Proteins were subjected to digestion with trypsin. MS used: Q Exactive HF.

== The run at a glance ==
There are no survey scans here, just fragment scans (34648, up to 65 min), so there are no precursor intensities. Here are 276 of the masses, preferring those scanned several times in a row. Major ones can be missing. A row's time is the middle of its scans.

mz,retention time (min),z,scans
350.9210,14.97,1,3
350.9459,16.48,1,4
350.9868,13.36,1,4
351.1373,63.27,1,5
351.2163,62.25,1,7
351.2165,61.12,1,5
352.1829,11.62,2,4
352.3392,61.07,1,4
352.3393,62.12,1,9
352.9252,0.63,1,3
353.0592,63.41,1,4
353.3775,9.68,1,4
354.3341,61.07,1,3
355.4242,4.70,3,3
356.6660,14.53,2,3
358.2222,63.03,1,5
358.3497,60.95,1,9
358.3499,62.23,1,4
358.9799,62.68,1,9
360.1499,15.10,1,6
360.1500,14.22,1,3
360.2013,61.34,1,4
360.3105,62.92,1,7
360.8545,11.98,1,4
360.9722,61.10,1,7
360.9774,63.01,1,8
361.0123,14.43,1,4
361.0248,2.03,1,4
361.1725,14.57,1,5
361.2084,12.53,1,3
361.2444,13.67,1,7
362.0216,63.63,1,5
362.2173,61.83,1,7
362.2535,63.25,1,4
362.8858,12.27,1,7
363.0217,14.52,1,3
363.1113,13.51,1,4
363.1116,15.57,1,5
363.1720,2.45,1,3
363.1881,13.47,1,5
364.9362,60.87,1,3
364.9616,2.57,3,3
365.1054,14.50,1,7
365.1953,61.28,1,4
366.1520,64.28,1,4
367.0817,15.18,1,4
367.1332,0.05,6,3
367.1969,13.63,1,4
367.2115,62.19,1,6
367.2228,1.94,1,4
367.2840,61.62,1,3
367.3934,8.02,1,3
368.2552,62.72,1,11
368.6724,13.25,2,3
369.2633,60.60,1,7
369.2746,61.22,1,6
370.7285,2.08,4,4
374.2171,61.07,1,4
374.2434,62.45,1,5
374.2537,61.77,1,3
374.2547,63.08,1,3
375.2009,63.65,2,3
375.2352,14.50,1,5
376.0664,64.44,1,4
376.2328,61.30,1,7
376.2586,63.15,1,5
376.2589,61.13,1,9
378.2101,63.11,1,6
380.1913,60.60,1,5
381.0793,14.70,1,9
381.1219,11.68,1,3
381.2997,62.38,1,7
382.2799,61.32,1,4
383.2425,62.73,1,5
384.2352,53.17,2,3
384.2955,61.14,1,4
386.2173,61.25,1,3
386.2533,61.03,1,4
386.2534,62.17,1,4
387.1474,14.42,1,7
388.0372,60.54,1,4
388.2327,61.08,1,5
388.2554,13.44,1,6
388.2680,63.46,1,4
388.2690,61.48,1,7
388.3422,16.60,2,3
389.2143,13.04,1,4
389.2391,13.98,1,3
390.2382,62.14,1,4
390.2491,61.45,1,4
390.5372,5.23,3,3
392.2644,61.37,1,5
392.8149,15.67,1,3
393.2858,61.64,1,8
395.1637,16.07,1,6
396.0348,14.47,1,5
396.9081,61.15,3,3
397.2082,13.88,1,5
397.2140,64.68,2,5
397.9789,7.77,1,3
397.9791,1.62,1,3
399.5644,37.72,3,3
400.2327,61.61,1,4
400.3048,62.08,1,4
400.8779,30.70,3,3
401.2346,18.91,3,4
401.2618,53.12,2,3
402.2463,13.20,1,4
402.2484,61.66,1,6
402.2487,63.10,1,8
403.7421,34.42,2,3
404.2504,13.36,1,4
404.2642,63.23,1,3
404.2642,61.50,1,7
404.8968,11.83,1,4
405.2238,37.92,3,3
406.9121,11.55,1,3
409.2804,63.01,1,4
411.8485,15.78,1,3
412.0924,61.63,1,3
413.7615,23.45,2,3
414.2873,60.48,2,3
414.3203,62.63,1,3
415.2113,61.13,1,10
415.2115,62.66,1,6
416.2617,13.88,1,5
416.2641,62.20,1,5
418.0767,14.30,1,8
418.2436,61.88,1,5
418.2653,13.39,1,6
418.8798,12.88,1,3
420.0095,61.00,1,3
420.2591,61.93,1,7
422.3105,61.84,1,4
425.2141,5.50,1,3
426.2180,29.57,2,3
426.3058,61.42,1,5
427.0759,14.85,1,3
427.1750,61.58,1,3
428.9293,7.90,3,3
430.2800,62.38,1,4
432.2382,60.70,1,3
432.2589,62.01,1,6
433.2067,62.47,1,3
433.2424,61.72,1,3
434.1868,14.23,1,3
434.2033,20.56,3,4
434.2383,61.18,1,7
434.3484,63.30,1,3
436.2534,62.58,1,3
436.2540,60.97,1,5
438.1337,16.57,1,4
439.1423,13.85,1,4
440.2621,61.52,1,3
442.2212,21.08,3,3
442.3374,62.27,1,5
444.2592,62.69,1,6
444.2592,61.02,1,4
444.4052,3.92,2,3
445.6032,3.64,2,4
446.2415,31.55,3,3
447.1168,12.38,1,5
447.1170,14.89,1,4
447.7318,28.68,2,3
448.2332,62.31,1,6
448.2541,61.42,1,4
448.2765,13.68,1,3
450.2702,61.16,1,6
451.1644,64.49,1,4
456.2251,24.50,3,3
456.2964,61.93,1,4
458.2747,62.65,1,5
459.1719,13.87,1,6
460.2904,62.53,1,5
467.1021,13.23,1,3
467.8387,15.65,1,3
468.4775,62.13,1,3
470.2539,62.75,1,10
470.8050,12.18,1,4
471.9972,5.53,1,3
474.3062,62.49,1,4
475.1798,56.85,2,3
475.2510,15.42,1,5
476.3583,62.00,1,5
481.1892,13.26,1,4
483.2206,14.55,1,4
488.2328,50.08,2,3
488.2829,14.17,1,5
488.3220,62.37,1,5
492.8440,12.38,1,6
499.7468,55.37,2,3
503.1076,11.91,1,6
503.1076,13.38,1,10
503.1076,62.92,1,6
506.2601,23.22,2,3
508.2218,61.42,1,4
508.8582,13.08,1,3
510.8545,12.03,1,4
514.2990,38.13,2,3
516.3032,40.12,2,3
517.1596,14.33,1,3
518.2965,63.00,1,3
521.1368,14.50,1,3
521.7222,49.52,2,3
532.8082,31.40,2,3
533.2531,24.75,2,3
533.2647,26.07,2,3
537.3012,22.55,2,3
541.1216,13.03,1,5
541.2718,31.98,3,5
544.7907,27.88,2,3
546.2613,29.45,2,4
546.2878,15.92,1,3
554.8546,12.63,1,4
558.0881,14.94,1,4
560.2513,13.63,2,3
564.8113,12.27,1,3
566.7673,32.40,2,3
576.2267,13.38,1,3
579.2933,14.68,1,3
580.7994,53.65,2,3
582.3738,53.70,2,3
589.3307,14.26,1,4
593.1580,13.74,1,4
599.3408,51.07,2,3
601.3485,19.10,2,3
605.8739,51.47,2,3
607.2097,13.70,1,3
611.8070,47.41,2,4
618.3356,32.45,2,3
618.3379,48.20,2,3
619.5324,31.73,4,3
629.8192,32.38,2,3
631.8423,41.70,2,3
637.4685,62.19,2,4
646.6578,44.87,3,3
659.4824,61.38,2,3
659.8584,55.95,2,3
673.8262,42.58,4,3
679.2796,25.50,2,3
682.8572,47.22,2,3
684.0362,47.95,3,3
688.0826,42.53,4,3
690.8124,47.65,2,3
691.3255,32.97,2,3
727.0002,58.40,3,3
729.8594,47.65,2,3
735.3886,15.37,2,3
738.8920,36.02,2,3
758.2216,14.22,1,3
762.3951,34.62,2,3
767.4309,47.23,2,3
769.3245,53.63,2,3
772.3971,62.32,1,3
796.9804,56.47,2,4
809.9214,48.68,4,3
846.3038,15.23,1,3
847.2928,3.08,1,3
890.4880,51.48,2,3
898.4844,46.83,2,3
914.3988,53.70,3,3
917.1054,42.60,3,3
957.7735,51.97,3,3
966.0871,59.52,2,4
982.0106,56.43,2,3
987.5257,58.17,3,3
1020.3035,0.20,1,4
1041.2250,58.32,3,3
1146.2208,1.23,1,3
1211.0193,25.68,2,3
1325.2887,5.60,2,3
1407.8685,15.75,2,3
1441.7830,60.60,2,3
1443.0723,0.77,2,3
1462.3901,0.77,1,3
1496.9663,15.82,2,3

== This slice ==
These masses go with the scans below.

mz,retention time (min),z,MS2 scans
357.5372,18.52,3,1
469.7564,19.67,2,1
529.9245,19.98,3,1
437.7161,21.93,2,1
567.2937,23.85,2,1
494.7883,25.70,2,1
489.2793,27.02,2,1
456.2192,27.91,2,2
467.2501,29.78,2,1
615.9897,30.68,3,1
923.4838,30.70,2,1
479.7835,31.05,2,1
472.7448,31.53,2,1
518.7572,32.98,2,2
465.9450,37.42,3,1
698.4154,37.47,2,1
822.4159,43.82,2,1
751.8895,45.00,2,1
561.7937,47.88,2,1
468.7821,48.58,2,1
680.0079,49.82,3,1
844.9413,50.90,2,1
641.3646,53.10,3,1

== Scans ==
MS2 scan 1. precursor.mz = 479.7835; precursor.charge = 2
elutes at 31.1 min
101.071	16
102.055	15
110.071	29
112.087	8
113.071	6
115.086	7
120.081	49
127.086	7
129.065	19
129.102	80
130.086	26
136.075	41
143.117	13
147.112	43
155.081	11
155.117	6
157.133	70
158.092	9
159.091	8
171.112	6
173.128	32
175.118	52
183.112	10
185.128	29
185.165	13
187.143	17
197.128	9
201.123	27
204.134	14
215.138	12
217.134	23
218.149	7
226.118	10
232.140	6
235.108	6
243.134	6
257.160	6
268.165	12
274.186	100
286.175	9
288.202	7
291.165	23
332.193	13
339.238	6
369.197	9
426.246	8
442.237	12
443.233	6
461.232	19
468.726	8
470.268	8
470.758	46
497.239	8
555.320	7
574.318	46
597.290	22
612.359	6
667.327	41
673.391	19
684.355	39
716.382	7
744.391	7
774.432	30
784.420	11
Fragment assignments: 129.102 -> y1-H2O, 157.133 -> a2, 574.318 -> y5, 147.112 -> y1, 774.432 -> y7, 185.128 -> b2, 201.123 -> y2-NH3, 130.086 -> y1-NH3, 461.232 -> y4, 673.391 -> y6, 102.055 -> immonium E, 332.193 -> y3, 268.165 -> b3-H2O, 286.175 -> b3, 218.149 -> y2
Candidate: ALTVIENAK
Chance of being right: 0.99

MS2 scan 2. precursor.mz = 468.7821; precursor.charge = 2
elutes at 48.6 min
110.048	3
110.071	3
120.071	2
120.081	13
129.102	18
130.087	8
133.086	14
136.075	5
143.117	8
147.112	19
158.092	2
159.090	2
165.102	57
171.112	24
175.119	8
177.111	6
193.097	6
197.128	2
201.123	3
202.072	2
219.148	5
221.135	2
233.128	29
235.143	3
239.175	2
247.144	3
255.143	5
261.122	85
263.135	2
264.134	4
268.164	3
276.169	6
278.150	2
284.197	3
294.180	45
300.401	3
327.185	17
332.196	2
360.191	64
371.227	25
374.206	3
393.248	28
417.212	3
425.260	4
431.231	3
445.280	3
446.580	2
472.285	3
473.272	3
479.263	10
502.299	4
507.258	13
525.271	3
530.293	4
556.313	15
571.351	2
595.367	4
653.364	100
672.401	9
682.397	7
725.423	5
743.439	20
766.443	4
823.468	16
Fragment assignments: 653.364 -> y5, 360.191 -> internal PYV, 294.180 -> y2, 393.248 -> y3, 171.112 -> b2, 147.112 -> y1, 129.102 -> y1-H2O, 327.185 -> y5^2, 823.468 -> y7, 556.313 -> y4, 120.081 -> immonium F, 507.258 -> internal PYVF, 130.087 -> y1-NH3, 143.117 -> a2, 276.169 -> y2-H2O, 136.075 -> immonium Y, 766.443 -> y6, 268.164 -> internal GIP, 473.272 -> internal IPYV, 431.231 -> internal GIPY, 284.197 -> b3, 374.206 -> internal IPY
Candidate: LGIPYVFK
Chance of being right: 0.99

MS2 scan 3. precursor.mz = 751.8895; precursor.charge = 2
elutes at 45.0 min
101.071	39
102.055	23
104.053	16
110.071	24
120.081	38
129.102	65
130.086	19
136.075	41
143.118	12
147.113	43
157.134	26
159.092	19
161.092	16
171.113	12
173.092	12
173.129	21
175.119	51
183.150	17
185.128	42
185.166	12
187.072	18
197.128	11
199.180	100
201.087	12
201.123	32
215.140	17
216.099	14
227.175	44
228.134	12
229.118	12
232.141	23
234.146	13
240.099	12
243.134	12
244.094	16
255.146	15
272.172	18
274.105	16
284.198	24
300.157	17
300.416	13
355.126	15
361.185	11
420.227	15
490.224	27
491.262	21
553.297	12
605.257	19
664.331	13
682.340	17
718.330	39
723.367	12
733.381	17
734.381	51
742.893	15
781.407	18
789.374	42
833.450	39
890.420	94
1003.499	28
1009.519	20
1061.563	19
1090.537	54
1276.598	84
Fragment assignments: 199.180 -> a2, 890.420 -> y8, 1276.598 -> y12, 1090.537 -> y10, 175.119 -> y1, 227.175 -> b2, 789.374 -> y7, 718.330 -> y6, 1003.499 -> y9, 490.224 -> y4, 284.198 -> b3, 102.055 -> immonium E, 232.141 -> y2, 605.257 -> y5, 300.157 -> internal LGE, 274.105 -> internal GES, 361.185 -> y3
Candidate: LLGESLTALDEEGR
Chance of being right: 0.99

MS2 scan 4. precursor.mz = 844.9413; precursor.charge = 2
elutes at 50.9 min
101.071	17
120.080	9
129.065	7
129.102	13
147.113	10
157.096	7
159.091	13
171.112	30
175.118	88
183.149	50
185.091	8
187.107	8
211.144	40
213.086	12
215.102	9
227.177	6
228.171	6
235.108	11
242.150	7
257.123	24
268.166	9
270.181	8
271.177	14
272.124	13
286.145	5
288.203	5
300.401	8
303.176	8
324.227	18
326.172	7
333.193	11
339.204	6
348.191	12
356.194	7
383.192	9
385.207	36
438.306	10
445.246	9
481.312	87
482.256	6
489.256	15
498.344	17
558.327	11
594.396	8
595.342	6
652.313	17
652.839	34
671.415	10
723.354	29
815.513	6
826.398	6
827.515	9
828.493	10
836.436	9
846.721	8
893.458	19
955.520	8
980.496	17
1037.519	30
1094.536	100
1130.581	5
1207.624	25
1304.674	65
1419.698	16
Fragment assignments: 1094.536 -> y10, 175.118 -> y1, 1304.674 -> y12, 183.149 -> internal PL-CO, 211.144 -> internal PL, 385.207 -> b4, 652.839 -> y12^2, 171.112 -> b2, 1037.519 -> y9, 723.354 -> y5, 1207.624 -> y11, 893.458 -> y7, 101.071 -> immonium Q, 652.313 -> y4, 980.496 -> y8, 1419.698 -> y13, 489.256 -> y3, 159.091 -> immonium W, 272.124 -> internal GVD, 129.102 -> internal GV-CO, 348.191 -> internal IAY, 213.086 -> internal DP, 235.108 -> internal AY, 268.166 -> internal PLG, 836.436 -> y6, 383.192 -> internal DPLG, 215.102 -> internal VD, 187.107 -> internal VD-CO, 185.091 -> internal DP-CO, 303.176 -> y2, 270.181 -> b3, 326.172 -> internal DPL, 157.096 -> internal GV, 242.150 -> internal GIA, 595.342 -> b6, 482.256 -> b5
Candidate: LGVDPLGGSGIAYWQR
Chance of being right: 0.99

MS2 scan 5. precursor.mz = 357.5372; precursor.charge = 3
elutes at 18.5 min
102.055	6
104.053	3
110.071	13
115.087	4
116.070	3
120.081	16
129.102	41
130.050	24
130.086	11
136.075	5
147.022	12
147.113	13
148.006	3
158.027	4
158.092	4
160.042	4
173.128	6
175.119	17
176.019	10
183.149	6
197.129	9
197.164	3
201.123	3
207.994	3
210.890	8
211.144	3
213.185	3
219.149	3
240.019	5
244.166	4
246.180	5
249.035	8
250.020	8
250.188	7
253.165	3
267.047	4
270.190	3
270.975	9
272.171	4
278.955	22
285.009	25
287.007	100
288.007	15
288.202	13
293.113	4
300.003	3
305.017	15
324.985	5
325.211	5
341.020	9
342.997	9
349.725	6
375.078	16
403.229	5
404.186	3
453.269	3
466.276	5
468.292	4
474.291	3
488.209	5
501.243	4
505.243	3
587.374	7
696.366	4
Fragment assignments: 129.102 -> y1-H2O, 120.081 -> immonium F, 147.113 -> y1, 130.086 -> y1-NH3, 102.055 -> immonium E, 136.075 -> immonium Y, 466.276 -> y3, 696.366 -> y5, 211.144 -> b2-NH3
Candidate: KVFTEYRK
Chance of being right: 0.90

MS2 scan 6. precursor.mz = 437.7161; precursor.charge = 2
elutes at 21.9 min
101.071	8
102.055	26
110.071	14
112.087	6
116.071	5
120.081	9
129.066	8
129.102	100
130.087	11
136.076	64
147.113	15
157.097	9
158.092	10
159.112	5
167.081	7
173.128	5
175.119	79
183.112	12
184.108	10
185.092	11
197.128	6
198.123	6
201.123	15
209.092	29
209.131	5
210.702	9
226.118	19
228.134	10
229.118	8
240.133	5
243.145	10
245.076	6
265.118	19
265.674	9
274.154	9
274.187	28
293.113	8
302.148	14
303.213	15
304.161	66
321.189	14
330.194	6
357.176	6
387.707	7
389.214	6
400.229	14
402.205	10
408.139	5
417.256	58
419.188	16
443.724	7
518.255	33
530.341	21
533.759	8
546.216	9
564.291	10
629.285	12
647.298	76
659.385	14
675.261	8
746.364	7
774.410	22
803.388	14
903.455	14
Fragment assignments: 175.119 -> y1, 647.298 -> y5, 304.161 -> y2, 518.255 -> y4, 102.055 -> immonium E, 419.188 -> y3, 803.388 -> y7, 629.285 -> y5-H2O, 228.134 -> b3, 158.092 -> y1-NH3, 129.066 -> b2, 101.071 -> a2, 746.364 -> y6, 112.087 -> immonium R-NH3, 357.176 -> b4
Candidate: AGVEVDER
Chance of being right: 0.99
Probably co-isolated: NKYEDEINKR (3+, m/z 436.89): 243.145 -> b2, 303.213 -> y2, 417.256 -> y3, 530.341 -> y4, 659.385 -> y5, 774.410 -> y6, 903.455 -> y7

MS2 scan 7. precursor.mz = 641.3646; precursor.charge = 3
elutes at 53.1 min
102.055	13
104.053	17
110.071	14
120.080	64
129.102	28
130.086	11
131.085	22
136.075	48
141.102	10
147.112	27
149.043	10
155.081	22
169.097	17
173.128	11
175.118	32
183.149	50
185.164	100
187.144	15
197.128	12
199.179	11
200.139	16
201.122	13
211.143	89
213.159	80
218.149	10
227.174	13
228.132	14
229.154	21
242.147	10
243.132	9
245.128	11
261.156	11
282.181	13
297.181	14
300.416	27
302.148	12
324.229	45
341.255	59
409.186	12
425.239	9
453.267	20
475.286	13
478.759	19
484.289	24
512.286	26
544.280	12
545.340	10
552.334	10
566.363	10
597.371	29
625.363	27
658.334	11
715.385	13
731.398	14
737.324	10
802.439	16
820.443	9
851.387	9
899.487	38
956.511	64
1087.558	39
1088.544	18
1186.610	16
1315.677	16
Fragment assignments: 185.164 -> a2, 213.159 -> b2, 956.511 -> y9, 324.229 -> internal PLI, 1087.558 -> y10, 899.487 -> y8, 175.118 -> y1, 453.267 -> internal PLIE, 478.759 -> y9^2, 104.053 -> immonium M, 1315.677 -> y12, 1186.610 -> y11, 200.139 -> y3-NH3^2, 802.439 -> y7, 731.398 -> y6, 282.181 -> internal APL, 102.055 -> immonium E, 544.280 -> y10^2, 658.334 -> y12^2, 552.334 -> internal PLIEV, 545.340 -> y4
Candidate: LVAPLIEVMGPAADELKR
Chance of being right: 0.99

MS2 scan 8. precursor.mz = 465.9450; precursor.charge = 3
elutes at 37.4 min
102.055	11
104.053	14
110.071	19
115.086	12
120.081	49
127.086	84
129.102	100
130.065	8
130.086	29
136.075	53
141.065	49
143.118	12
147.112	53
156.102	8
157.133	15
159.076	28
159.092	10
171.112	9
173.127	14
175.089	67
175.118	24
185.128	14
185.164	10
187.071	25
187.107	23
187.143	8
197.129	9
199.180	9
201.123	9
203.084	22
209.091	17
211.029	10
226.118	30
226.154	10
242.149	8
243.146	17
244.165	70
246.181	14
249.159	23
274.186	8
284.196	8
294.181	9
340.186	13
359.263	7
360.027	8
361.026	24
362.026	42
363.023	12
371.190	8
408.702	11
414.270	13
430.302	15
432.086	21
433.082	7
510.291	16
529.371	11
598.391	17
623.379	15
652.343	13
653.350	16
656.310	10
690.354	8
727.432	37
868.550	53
Fragment assignments: 129.102 -> y1-H2O, 868.550 -> y8, 147.112 -> y1, 130.086 -> y1-NH3, 159.076 -> a2, 187.071 -> b2, 430.302 -> y4, 246.181 -> y2, 102.055 -> immonium E, 529.371 -> y5, 359.263 -> y3
Candidate: ADVNKPEIVALVK
Chance of being right: 0.99

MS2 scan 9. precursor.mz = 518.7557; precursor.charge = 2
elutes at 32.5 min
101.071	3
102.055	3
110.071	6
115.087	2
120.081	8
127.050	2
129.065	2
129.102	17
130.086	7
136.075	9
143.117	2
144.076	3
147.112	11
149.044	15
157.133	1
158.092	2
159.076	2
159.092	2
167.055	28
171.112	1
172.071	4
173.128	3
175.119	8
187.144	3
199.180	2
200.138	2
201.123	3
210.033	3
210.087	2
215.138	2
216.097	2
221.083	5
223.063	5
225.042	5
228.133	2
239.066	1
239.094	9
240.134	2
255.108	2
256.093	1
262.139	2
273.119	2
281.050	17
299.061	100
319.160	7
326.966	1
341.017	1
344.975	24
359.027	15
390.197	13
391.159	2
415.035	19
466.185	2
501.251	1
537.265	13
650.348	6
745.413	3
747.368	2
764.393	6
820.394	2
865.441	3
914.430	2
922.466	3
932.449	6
Fragment assignments: 129.102 -> y1-H2O, 390.197 -> y4, 537.265 -> y5, 147.112 -> y1, 120.081 -> immonium F, 130.086 -> y1-NH3, 319.160 -> y3, 764.393 -> y7, 650.348 -> y6, 172.071 -> b2, 922.466 -> y9, 865.441 -> y8, 144.076 -> a2, 262.139 -> y2, 255.108 -> b3-H2O, 391.159 -> internal FAGD, 747.368 -> y7-NH3, 273.119 -> b3, 256.093 -> b3-NH3
Candidate: NGTNLFAGDK
Chance of being right: 0.99

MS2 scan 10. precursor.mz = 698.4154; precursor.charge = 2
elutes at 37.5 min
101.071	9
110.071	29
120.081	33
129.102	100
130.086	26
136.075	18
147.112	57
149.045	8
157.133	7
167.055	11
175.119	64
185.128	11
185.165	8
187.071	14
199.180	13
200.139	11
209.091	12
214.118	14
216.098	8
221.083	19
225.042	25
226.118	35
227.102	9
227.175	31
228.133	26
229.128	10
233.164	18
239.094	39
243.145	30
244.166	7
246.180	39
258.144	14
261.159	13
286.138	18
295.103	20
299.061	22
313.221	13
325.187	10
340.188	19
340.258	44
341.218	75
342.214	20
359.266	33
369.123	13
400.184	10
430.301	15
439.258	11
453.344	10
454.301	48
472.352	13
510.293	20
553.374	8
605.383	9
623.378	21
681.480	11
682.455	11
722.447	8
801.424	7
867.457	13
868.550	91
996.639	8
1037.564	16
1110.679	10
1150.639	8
The same neutral mass as scan 8, at another charge and at about the same time. Recurring here: that scan's b2, y1, y2, y3, y4 and y8.
Fragment assignments: 129.102 -> y1-H2O, 868.550 -> y8, 147.112 -> y1, 246.180 -> y2, 359.266 -> y3, 130.086 -> y1-NH3, 623.378 -> internal PEIVAL, 510.293 -> internal PEIVA, 342.214 -> internal VNK, 340.188 -> internal PEI, 286.138 -> b3, 1037.564 -> b10, 430.301 -> y4, 187.071 -> b2, 258.144 -> a3, 867.457 -> b8, 313.221 -> y6-NH3^2, 439.258 -> internal PEIV, 1110.679 -> y10, 400.184 -> b4, 605.383 -> y11^2, 996.639 -> y9, 1150.639 -> b11
Candidate: ADVNKPEIVALVK
Chance of being right: 0.99

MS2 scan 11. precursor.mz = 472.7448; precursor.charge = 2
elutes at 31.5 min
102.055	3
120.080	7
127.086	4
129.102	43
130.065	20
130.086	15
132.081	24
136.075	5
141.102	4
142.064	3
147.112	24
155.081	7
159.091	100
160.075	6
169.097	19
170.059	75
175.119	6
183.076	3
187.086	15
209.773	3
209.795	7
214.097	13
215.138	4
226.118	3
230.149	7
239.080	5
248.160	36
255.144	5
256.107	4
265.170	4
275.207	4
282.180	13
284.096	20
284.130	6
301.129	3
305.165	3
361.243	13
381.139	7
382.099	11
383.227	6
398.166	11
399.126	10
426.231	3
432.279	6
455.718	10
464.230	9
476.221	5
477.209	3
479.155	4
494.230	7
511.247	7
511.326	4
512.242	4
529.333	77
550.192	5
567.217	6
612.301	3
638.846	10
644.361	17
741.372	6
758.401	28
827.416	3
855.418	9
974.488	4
Fragment assignments: 159.091 -> immonium W, 529.333 -> y5, 129.102 -> y1-H2O, 248.160 -> y2, 758.401 -> y7, 147.112 -> y1, 169.097 -> internal PA, 644.361 -> y6, 130.086 -> y1-NH3, 361.243 -> y3, 282.180 -> internal PAI, 398.166 -> internal NDPA, 399.126 -> b3-NH3, 464.230 -> precursor-NH3^2, 230.149 -> y2-H2O, 567.217 -> b5-NH3, 741.372 -> y7-NH3, 432.279 -> y4, 383.227 -> internal PAIT, 511.326 -> y5-H2O, 265.170 -> y5^2, 215.138 -> internal IT, 141.102 -> internal PA-CO, 301.129 -> b2
Candidate: WNDPAITK
Chance of being right: 0.99

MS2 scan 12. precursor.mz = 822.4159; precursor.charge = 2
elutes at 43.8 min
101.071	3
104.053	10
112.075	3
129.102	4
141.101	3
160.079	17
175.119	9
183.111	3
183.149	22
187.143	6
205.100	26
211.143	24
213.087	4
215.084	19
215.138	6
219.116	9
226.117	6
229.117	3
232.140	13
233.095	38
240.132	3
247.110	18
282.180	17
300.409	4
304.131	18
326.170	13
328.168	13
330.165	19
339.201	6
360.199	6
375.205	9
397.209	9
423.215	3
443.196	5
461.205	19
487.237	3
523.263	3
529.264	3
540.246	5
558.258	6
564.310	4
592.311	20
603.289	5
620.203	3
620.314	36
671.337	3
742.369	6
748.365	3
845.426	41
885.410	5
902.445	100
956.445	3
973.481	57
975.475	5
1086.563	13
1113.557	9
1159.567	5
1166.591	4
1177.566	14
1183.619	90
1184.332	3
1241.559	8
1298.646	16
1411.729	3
Fragment assignments: 902.445 -> y8, 1183.619 -> y11, 973.481 -> y9, 845.426 -> y7, 233.095 -> b2, 620.314 -> y5, 205.100 -> a2, 211.143 -> internal PL, 183.149 -> internal PL-CO, 592.311 -> y11^2, 215.084 -> b2-H2O, 330.165 -> internal TID, 461.205 -> b4, 282.180 -> internal PLA, 1298.646 -> y12, 326.170 -> internal IDP, 328.168 -> b3-H2O, 1086.563 -> y10, 232.140 -> y2, 104.053 -> immonium M, 397.209 -> internal DPLA, 175.119 -> y1, 215.138 -> internal TI, 226.117 -> internal PQ, 339.201 -> internal PLAG, 742.369 -> b7, 360.199 -> y3, 187.143 -> internal TI-CO, 558.258 -> b5, 603.289 -> y5-NH3, 443.196 -> b4-H2O, 540.246 -> b5-H2O, 885.410 -> y8-NH3, 564.310 -> internal PLAGPQ, 213.087 -> internal DP, 1166.591 -> y11-NH3, 229.117 -> internal ID, 423.215 -> y7^2, 101.071 -> immonium Q, 671.337 -> b6, 956.445 -> y9-NH3, 748.365 -> y6, 523.263 -> y4, 1411.729 -> y13
Candidate: MTIDPLAGPQPYQGR
Chance of being right: 0.99

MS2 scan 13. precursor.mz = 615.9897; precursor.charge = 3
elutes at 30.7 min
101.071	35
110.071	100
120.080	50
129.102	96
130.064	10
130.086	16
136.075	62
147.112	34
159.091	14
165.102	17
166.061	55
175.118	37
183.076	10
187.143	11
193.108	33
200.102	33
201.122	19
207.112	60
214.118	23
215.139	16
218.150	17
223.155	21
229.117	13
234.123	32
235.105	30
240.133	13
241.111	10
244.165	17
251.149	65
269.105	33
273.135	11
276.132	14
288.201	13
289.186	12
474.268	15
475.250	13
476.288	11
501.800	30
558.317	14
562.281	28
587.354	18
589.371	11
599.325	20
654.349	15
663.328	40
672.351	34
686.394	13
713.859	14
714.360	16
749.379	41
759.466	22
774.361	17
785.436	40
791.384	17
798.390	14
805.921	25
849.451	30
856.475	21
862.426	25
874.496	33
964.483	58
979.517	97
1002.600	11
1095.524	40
Fragment assignments: 129.102 -> y1-H2O, 663.328 -> y7, 785.436 -> b7, 101.071 -> immonium Q, 147.112 -> y1, 672.351 -> b6, 562.281 -> y6, 862.426 -> y9, 856.475 -> b8, 201.122 -> y2-NH3, 774.361 -> y8-NH3, 218.150 -> y2, 791.384 -> y8, 130.086 -> y1-NH3, 654.349 -> b6-H2O, 475.250 -> y5, 289.186 -> y3, 273.135 -> y6-NH3^2
Candidate: KLVDDTIAQAQTSGEAAK
Chance of being right: 0.99
Probably co-isolated: HMDYGVQLNR (2+, m/z 616.80): 175.118 -> y1, 269.105 -> b2, 686.394 -> y6, 849.451 -> y7, 964.483 -> y8, 1095.524 -> y9

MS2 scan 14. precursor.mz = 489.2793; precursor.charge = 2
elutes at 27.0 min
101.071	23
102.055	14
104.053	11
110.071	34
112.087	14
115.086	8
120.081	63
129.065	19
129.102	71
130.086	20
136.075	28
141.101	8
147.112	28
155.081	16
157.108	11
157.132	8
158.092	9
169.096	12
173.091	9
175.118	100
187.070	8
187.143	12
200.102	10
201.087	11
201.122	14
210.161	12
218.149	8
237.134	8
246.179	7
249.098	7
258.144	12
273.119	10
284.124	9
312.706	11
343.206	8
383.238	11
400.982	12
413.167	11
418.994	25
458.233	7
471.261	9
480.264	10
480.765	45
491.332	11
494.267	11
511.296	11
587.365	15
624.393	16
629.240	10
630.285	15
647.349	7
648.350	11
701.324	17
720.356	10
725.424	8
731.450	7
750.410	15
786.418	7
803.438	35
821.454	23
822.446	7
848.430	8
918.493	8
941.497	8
Fragment assignments: 175.118 -> y1, 120.081 -> immonium F, 480.765 -> precursor-NH3^2, 803.438 -> b7, 821.454 -> y7, 750.410 -> y6, 587.365 -> b5, 112.087 -> immonium R-NH3, 157.108 -> y1-H2O, 273.119 -> y2-NH3, 158.092 -> y1-NH3, 786.418 -> b7-NH3
Candidate: RAFIVTDR
Chance of being right: 0.99
Probably co-isolated: IPGEETDTIQHVK (3+, m/z 489.59): 147.112 -> y1, 246.179 -> y2, 383.238 -> y3, 511.296 -> y4, 725.424 -> y6, 941.497 -> y8

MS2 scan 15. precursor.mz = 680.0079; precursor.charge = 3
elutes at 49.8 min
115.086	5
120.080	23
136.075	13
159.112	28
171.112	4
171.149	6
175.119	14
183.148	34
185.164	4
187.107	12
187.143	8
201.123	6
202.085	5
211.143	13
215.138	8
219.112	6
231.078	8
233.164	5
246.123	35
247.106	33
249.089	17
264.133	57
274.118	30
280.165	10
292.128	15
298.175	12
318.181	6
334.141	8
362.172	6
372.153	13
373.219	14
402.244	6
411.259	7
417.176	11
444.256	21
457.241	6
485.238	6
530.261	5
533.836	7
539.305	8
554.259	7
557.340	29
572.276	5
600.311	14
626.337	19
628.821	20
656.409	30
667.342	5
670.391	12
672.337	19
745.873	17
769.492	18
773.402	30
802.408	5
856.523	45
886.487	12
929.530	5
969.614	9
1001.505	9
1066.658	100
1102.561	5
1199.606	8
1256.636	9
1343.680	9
Fragment assignments: 773.402 -> y6, 159.112 -> a2, 120.080 -> immonium F, 628.821 -> y11^2, 672.337 -> y12^2, 626.337 -> y5, 745.873 -> y13^2, 175.119 -> y1, 600.311 -> y10^2, 187.107 -> b2, 886.487 -> y7, 417.176 -> b4-H2O, 1256.636 -> y11, 1001.505 -> y8, 1343.680 -> y12, 334.141 -> b3, 539.305 -> y4, 1199.606 -> y10, 402.244 -> y3, 362.172 -> internal M[Oxidation]TL, 530.261 -> b5-H2O, 1102.561 -> y9, 802.408 -> y14^2
Candidate: SVM[Oxidation]TLFSGPTDIFSHQVR
Chance of being right: 0.99
Probably co-isolated: QYPISLVLAPTR (2+, m/z 679.40): 292.128 -> b2, 373.219 -> y3, 444.256 -> y4, 557.340 -> y5, 656.409 -> y6, 769.492 -> y7, 856.523 -> y8, 969.614 -> y9, 1066.658 -> y10

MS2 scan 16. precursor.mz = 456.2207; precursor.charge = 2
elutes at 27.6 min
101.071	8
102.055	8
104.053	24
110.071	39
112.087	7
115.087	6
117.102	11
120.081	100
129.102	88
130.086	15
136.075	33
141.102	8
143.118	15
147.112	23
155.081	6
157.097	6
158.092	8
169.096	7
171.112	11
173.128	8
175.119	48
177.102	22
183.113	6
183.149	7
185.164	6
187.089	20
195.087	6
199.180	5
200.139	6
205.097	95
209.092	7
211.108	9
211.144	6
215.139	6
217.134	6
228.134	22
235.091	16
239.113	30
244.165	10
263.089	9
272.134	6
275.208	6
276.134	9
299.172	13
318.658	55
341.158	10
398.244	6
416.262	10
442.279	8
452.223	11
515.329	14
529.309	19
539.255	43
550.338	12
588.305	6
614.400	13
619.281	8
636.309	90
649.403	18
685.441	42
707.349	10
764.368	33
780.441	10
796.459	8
Fragment assignments: 120.081 -> immonium F, 205.097 -> b2, 636.309 -> y5, 318.658 -> y5^2, 175.119 -> y1, 539.255 -> y4, 764.368 -> y7, 136.075 -> immonium Y, 177.102 -> a2, 452.223 -> y3, 707.349 -> y6, 276.134 -> b3, 158.092 -> y1-NH3, 141.102 -> internal AP-CO, 619.281 -> y5-NH3, 112.087 -> immonium R-NH3, 169.096 -> internal AP, 272.134 -> y2-NH3
Candidate: FGAPSYNR
Chance of being right: 0.99
Probably co-isolated: VQAVVAVAR (2+, m/z 456.79): 228.134 -> b2, 299.172 -> b3, 416.262 -> y4, 515.329 -> y5, 614.400 -> y6

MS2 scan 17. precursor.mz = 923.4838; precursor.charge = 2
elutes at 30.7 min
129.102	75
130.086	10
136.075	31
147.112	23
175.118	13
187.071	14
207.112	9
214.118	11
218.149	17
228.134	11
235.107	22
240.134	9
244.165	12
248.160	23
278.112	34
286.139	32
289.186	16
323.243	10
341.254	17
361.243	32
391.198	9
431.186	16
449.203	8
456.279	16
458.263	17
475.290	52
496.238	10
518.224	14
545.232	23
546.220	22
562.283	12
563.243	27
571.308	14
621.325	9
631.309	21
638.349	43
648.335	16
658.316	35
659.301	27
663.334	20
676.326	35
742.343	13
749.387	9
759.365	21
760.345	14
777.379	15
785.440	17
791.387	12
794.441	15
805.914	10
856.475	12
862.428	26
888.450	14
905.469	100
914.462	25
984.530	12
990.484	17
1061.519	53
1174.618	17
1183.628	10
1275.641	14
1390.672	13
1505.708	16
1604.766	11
The same neutral mass as scan 13, in a different charge state and at about the same time. The peaks in common include that scan's b8, y1, y2, y3, y6, y7, y8 and y9.
Fragment assignments: 129.102 -> y1-H2O, 1061.519 -> y11, 862.428 -> y9, 914.462 -> precursor-H2O^2, 147.112 -> y1, 663.334 -> y7, 990.484 -> y10, 1174.618 -> y12, 341.254 -> b3, 218.149 -> y2, 785.440 -> b7, 456.279 -> b4, 1505.708 -> y15, 289.186 -> y3, 571.308 -> b5, 1275.641 -> y13, 1390.672 -> y14, 984.530 -> b9, 562.283 -> y6, 856.475 -> b8, 791.387 -> y8, 1604.766 -> y16, 1183.628 -> b11, 130.086 -> y1-NH3, 323.243 -> b3-H2O
Candidate: KLVDDTIAQAQTSGEAAK
Chance of being right: 0.99

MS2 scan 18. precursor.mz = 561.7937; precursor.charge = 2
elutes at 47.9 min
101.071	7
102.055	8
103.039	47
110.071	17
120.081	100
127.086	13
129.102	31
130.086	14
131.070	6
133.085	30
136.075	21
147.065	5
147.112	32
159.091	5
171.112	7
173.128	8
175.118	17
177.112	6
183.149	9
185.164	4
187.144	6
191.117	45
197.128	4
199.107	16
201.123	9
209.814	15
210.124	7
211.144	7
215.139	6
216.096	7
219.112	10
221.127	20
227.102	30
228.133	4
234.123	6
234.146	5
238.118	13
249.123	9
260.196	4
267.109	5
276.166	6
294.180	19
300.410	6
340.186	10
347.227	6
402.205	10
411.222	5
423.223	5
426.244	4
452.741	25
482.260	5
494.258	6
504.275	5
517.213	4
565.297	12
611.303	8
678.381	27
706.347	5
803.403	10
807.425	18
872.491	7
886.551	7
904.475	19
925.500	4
Fragment assignments: 120.081 -> immonium F, 191.117 -> a2, 147.112 -> y1, 129.102 -> y1-H2O, 678.381 -> y6, 452.741 -> y8^2, 904.475 -> y8, 294.180 -> y2, 807.425 -> y7, 130.086 -> y1-NH3, 565.297 -> y5, 219.112 -> b2, 340.186 -> internal PEL, 102.055 -> immonium E, 611.303 -> internal PELAAE, 494.258 -> y4, 482.260 -> internal PELAA, 411.222 -> internal PELA, 423.223 -> y3
Candidate: AFPELAAEFK
Chance of being right: 0.99

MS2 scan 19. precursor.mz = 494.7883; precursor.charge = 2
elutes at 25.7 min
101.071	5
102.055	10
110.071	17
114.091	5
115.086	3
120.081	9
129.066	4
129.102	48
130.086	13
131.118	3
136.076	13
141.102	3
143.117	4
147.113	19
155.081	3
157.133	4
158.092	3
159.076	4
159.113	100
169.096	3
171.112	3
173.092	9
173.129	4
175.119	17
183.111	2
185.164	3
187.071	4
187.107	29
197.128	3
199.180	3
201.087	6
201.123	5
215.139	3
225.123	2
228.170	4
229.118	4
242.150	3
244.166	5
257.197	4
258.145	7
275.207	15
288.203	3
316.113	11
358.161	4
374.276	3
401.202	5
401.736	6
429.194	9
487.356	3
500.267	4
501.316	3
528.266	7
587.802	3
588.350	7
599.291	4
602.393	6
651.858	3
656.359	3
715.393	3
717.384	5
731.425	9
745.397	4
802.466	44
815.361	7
Fragment assignments: 159.113 -> a2, 129.102 -> y1-H2O, 802.466 -> y7, 187.107 -> b2, 147.113 -> y1, 275.207 -> y2, 130.086 -> y1-NH3, 316.113 -> internal AED, 102.055 -> immonium E, 429.194 -> internal AEDL, 173.092 -> internal AE-CO, 731.425 -> y6, 258.145 -> b3, 201.087 -> internal AE, 401.736 -> y7^2, 201.123 -> internal DL-CO, 228.170 -> internal VK, 358.161 -> internal EDL, 257.197 -> y2-H2O, 143.117 -> internal VA-CO, 229.118 -> internal DL, 374.276 -> y3, 171.112 -> internal VA, 487.356 -> y4, 169.096 -> b2-H2O
Candidate: SVAEDLVKK
Chance of being right: 0.99

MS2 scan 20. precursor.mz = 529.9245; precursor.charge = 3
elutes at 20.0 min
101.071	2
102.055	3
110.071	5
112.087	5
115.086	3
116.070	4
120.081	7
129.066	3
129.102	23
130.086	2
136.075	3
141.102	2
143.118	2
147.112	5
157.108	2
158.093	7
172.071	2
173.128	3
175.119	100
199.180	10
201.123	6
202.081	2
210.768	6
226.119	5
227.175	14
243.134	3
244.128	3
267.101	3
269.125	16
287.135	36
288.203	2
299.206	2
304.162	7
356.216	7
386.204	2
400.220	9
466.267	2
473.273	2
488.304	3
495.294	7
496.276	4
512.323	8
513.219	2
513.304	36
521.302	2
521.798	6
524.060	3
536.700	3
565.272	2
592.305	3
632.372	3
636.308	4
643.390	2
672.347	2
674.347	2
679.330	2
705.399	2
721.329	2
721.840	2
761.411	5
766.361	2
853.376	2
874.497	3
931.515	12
Fragment assignments: 129.102 -> y1-H2O, 201.123 -> y2-NH3, 147.112 -> y1, 110.071 -> immonium H, 636.308 -> b6, 592.305 -> y6, 102.055 -> immonium E, 130.086 -> y1-NH3, 853.376 -> y9, 721.329 -> b15^2, 565.272 -> b5, 766.361 -> y8, 101.071 -> immonium Q, 679.330 -> y7
Candidate: HQIEGAVSSSDASTAK
Chance of being right: 0.90
Probably co-isolated: KGIEESLKR (2+, m/z 530.31): 175.119 -> y1, 299.206 -> b3, 632.372 -> y5, 761.411 -> y6, 874.497 -> y7, 931.515 -> y8

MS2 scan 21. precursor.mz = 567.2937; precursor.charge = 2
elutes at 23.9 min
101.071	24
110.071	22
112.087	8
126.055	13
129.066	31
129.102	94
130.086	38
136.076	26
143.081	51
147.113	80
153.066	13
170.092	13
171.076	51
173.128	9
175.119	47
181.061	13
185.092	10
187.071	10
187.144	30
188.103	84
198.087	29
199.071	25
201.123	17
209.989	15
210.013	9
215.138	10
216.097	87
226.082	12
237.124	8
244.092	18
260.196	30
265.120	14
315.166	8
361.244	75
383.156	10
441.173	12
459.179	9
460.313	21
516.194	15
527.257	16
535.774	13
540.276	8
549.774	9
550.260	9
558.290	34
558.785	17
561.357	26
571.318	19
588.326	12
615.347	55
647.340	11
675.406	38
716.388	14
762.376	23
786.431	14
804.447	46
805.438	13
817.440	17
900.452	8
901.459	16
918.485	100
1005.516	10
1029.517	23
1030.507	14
Fragment assignments: 918.485 -> y8, 216.097 -> b2, 188.103 -> a2, 615.347 -> y5, 175.119 -> y1, 558.290 -> precursor-H2O^2, 198.087 -> b2-H2O, 199.071 -> b2-NH3, 101.071 -> a1, 817.440 -> y7, 558.785 -> precursor-NH3^2, 901.459 -> y8-NH3, 716.388 -> y6, 1005.516 -> y9, 112.087 -> immonium R-NH3
Candidate: QSTTTPETLR
Chance of being right: 0.99

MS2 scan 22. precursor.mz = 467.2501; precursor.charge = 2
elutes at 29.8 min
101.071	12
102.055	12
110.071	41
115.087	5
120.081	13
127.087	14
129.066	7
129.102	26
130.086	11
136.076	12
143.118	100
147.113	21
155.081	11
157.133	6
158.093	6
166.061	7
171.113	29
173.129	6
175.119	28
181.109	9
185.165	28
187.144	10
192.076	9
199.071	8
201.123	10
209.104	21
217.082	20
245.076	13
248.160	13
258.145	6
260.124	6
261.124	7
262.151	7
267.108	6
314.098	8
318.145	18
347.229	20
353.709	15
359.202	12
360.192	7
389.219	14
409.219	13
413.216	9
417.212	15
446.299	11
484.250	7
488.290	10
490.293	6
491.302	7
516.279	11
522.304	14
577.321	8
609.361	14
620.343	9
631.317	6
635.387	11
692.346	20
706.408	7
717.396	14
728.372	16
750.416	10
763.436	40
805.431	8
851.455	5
Fragment assignments: 129.102 -> y1-H2O, 147.113 -> y1, 692.346 -> y6, 347.229 -> y3, 101.071 -> a2, 102.055 -> immonium E, 130.086 -> y1-NH3, 577.321 -> y5, 805.431 -> y7, 129.066 -> b2
Candidate: GALDTESLK
Chance of being right: 0.90

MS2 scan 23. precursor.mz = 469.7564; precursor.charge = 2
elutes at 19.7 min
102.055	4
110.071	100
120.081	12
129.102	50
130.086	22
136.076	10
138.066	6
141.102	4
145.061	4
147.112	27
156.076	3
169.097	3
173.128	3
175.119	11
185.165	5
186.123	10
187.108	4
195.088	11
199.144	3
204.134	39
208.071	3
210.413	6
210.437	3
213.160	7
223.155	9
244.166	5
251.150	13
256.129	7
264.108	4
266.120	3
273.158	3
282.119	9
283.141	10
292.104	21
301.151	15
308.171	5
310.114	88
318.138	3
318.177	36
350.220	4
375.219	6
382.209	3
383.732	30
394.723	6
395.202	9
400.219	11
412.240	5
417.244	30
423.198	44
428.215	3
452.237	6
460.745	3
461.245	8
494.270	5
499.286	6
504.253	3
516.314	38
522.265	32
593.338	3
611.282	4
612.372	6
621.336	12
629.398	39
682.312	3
Fragment assignments: 110.071 -> immonium H, 310.114 -> b3, 129.102 -> y1-H2O, 423.198 -> b4, 629.398 -> y6, 204.134 -> y2, 516.314 -> y5, 318.177 -> y3, 522.265 -> b5, 417.244 -> y4, 383.732 -> y7^2, 147.112 -> y1, 130.086 -> y1-NH3, 292.104 -> b3-H2O, 301.151 -> y3-NH3, 251.150 -> internal HL, 621.336 -> b6, 195.088 -> internal GH, 400.219 -> y4-NH3, 186.123 -> y2-H2O, 395.202 -> a4, 282.119 -> a3, 223.155 -> internal HL-CO, 461.245 -> precursor-NH3^2, 213.160 -> internal LV, 375.219 -> y7-NH3^2, 612.372 -> y6-NH3, 499.286 -> y5-NH3, 412.240 -> y8^2, 185.165 -> internal LV-CO, 494.270 -> a5, 308.171 -> internal GHL, 350.220 -> internal HLV, 187.108 -> y2-NH3, 145.061 -> a2, 504.253 -> b5-H2O, 593.338 -> a6, 460.745 -> precursor-H2O^2, 199.144 -> internal VV
Candidate: DGHLVVNGK
Chance of being right: 0.99

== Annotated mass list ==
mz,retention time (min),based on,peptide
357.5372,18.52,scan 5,KVFTEYRK
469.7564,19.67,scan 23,DGHLVVNGK
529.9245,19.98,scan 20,HQIEGAVSSSDASTAK
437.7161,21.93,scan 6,AGVEVDER
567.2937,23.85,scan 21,QSTTTPETLR
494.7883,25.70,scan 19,SVAEDLVKK
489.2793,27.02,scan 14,RAFIVTDR
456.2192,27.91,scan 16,FGAPSYNR
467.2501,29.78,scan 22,GALDTESLK
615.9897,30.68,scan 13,KLVDDTIAQAQTSGEAAK
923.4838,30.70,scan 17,KLVDDTIAQAQTSGEAAK
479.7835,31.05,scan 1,ALTVIENAK
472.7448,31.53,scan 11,WNDPAITK
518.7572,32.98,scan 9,NGTNLFAGDK
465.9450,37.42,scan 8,ADVNKPEIVALVK
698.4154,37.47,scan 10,ADVNKPEIVALVK
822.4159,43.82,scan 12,MTIDPLAGPQPYQGR
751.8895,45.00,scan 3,LLGESLTALDEEGR
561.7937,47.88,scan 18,AFPELAAEFK
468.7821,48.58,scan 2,LGIPYVFK
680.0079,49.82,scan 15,SVM[Oxidation]TLFSGPTDIFSHQVR
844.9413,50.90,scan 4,LGVDPLGGSGIAYWQR
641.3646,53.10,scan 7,LVAPLIEVMGPAADELKR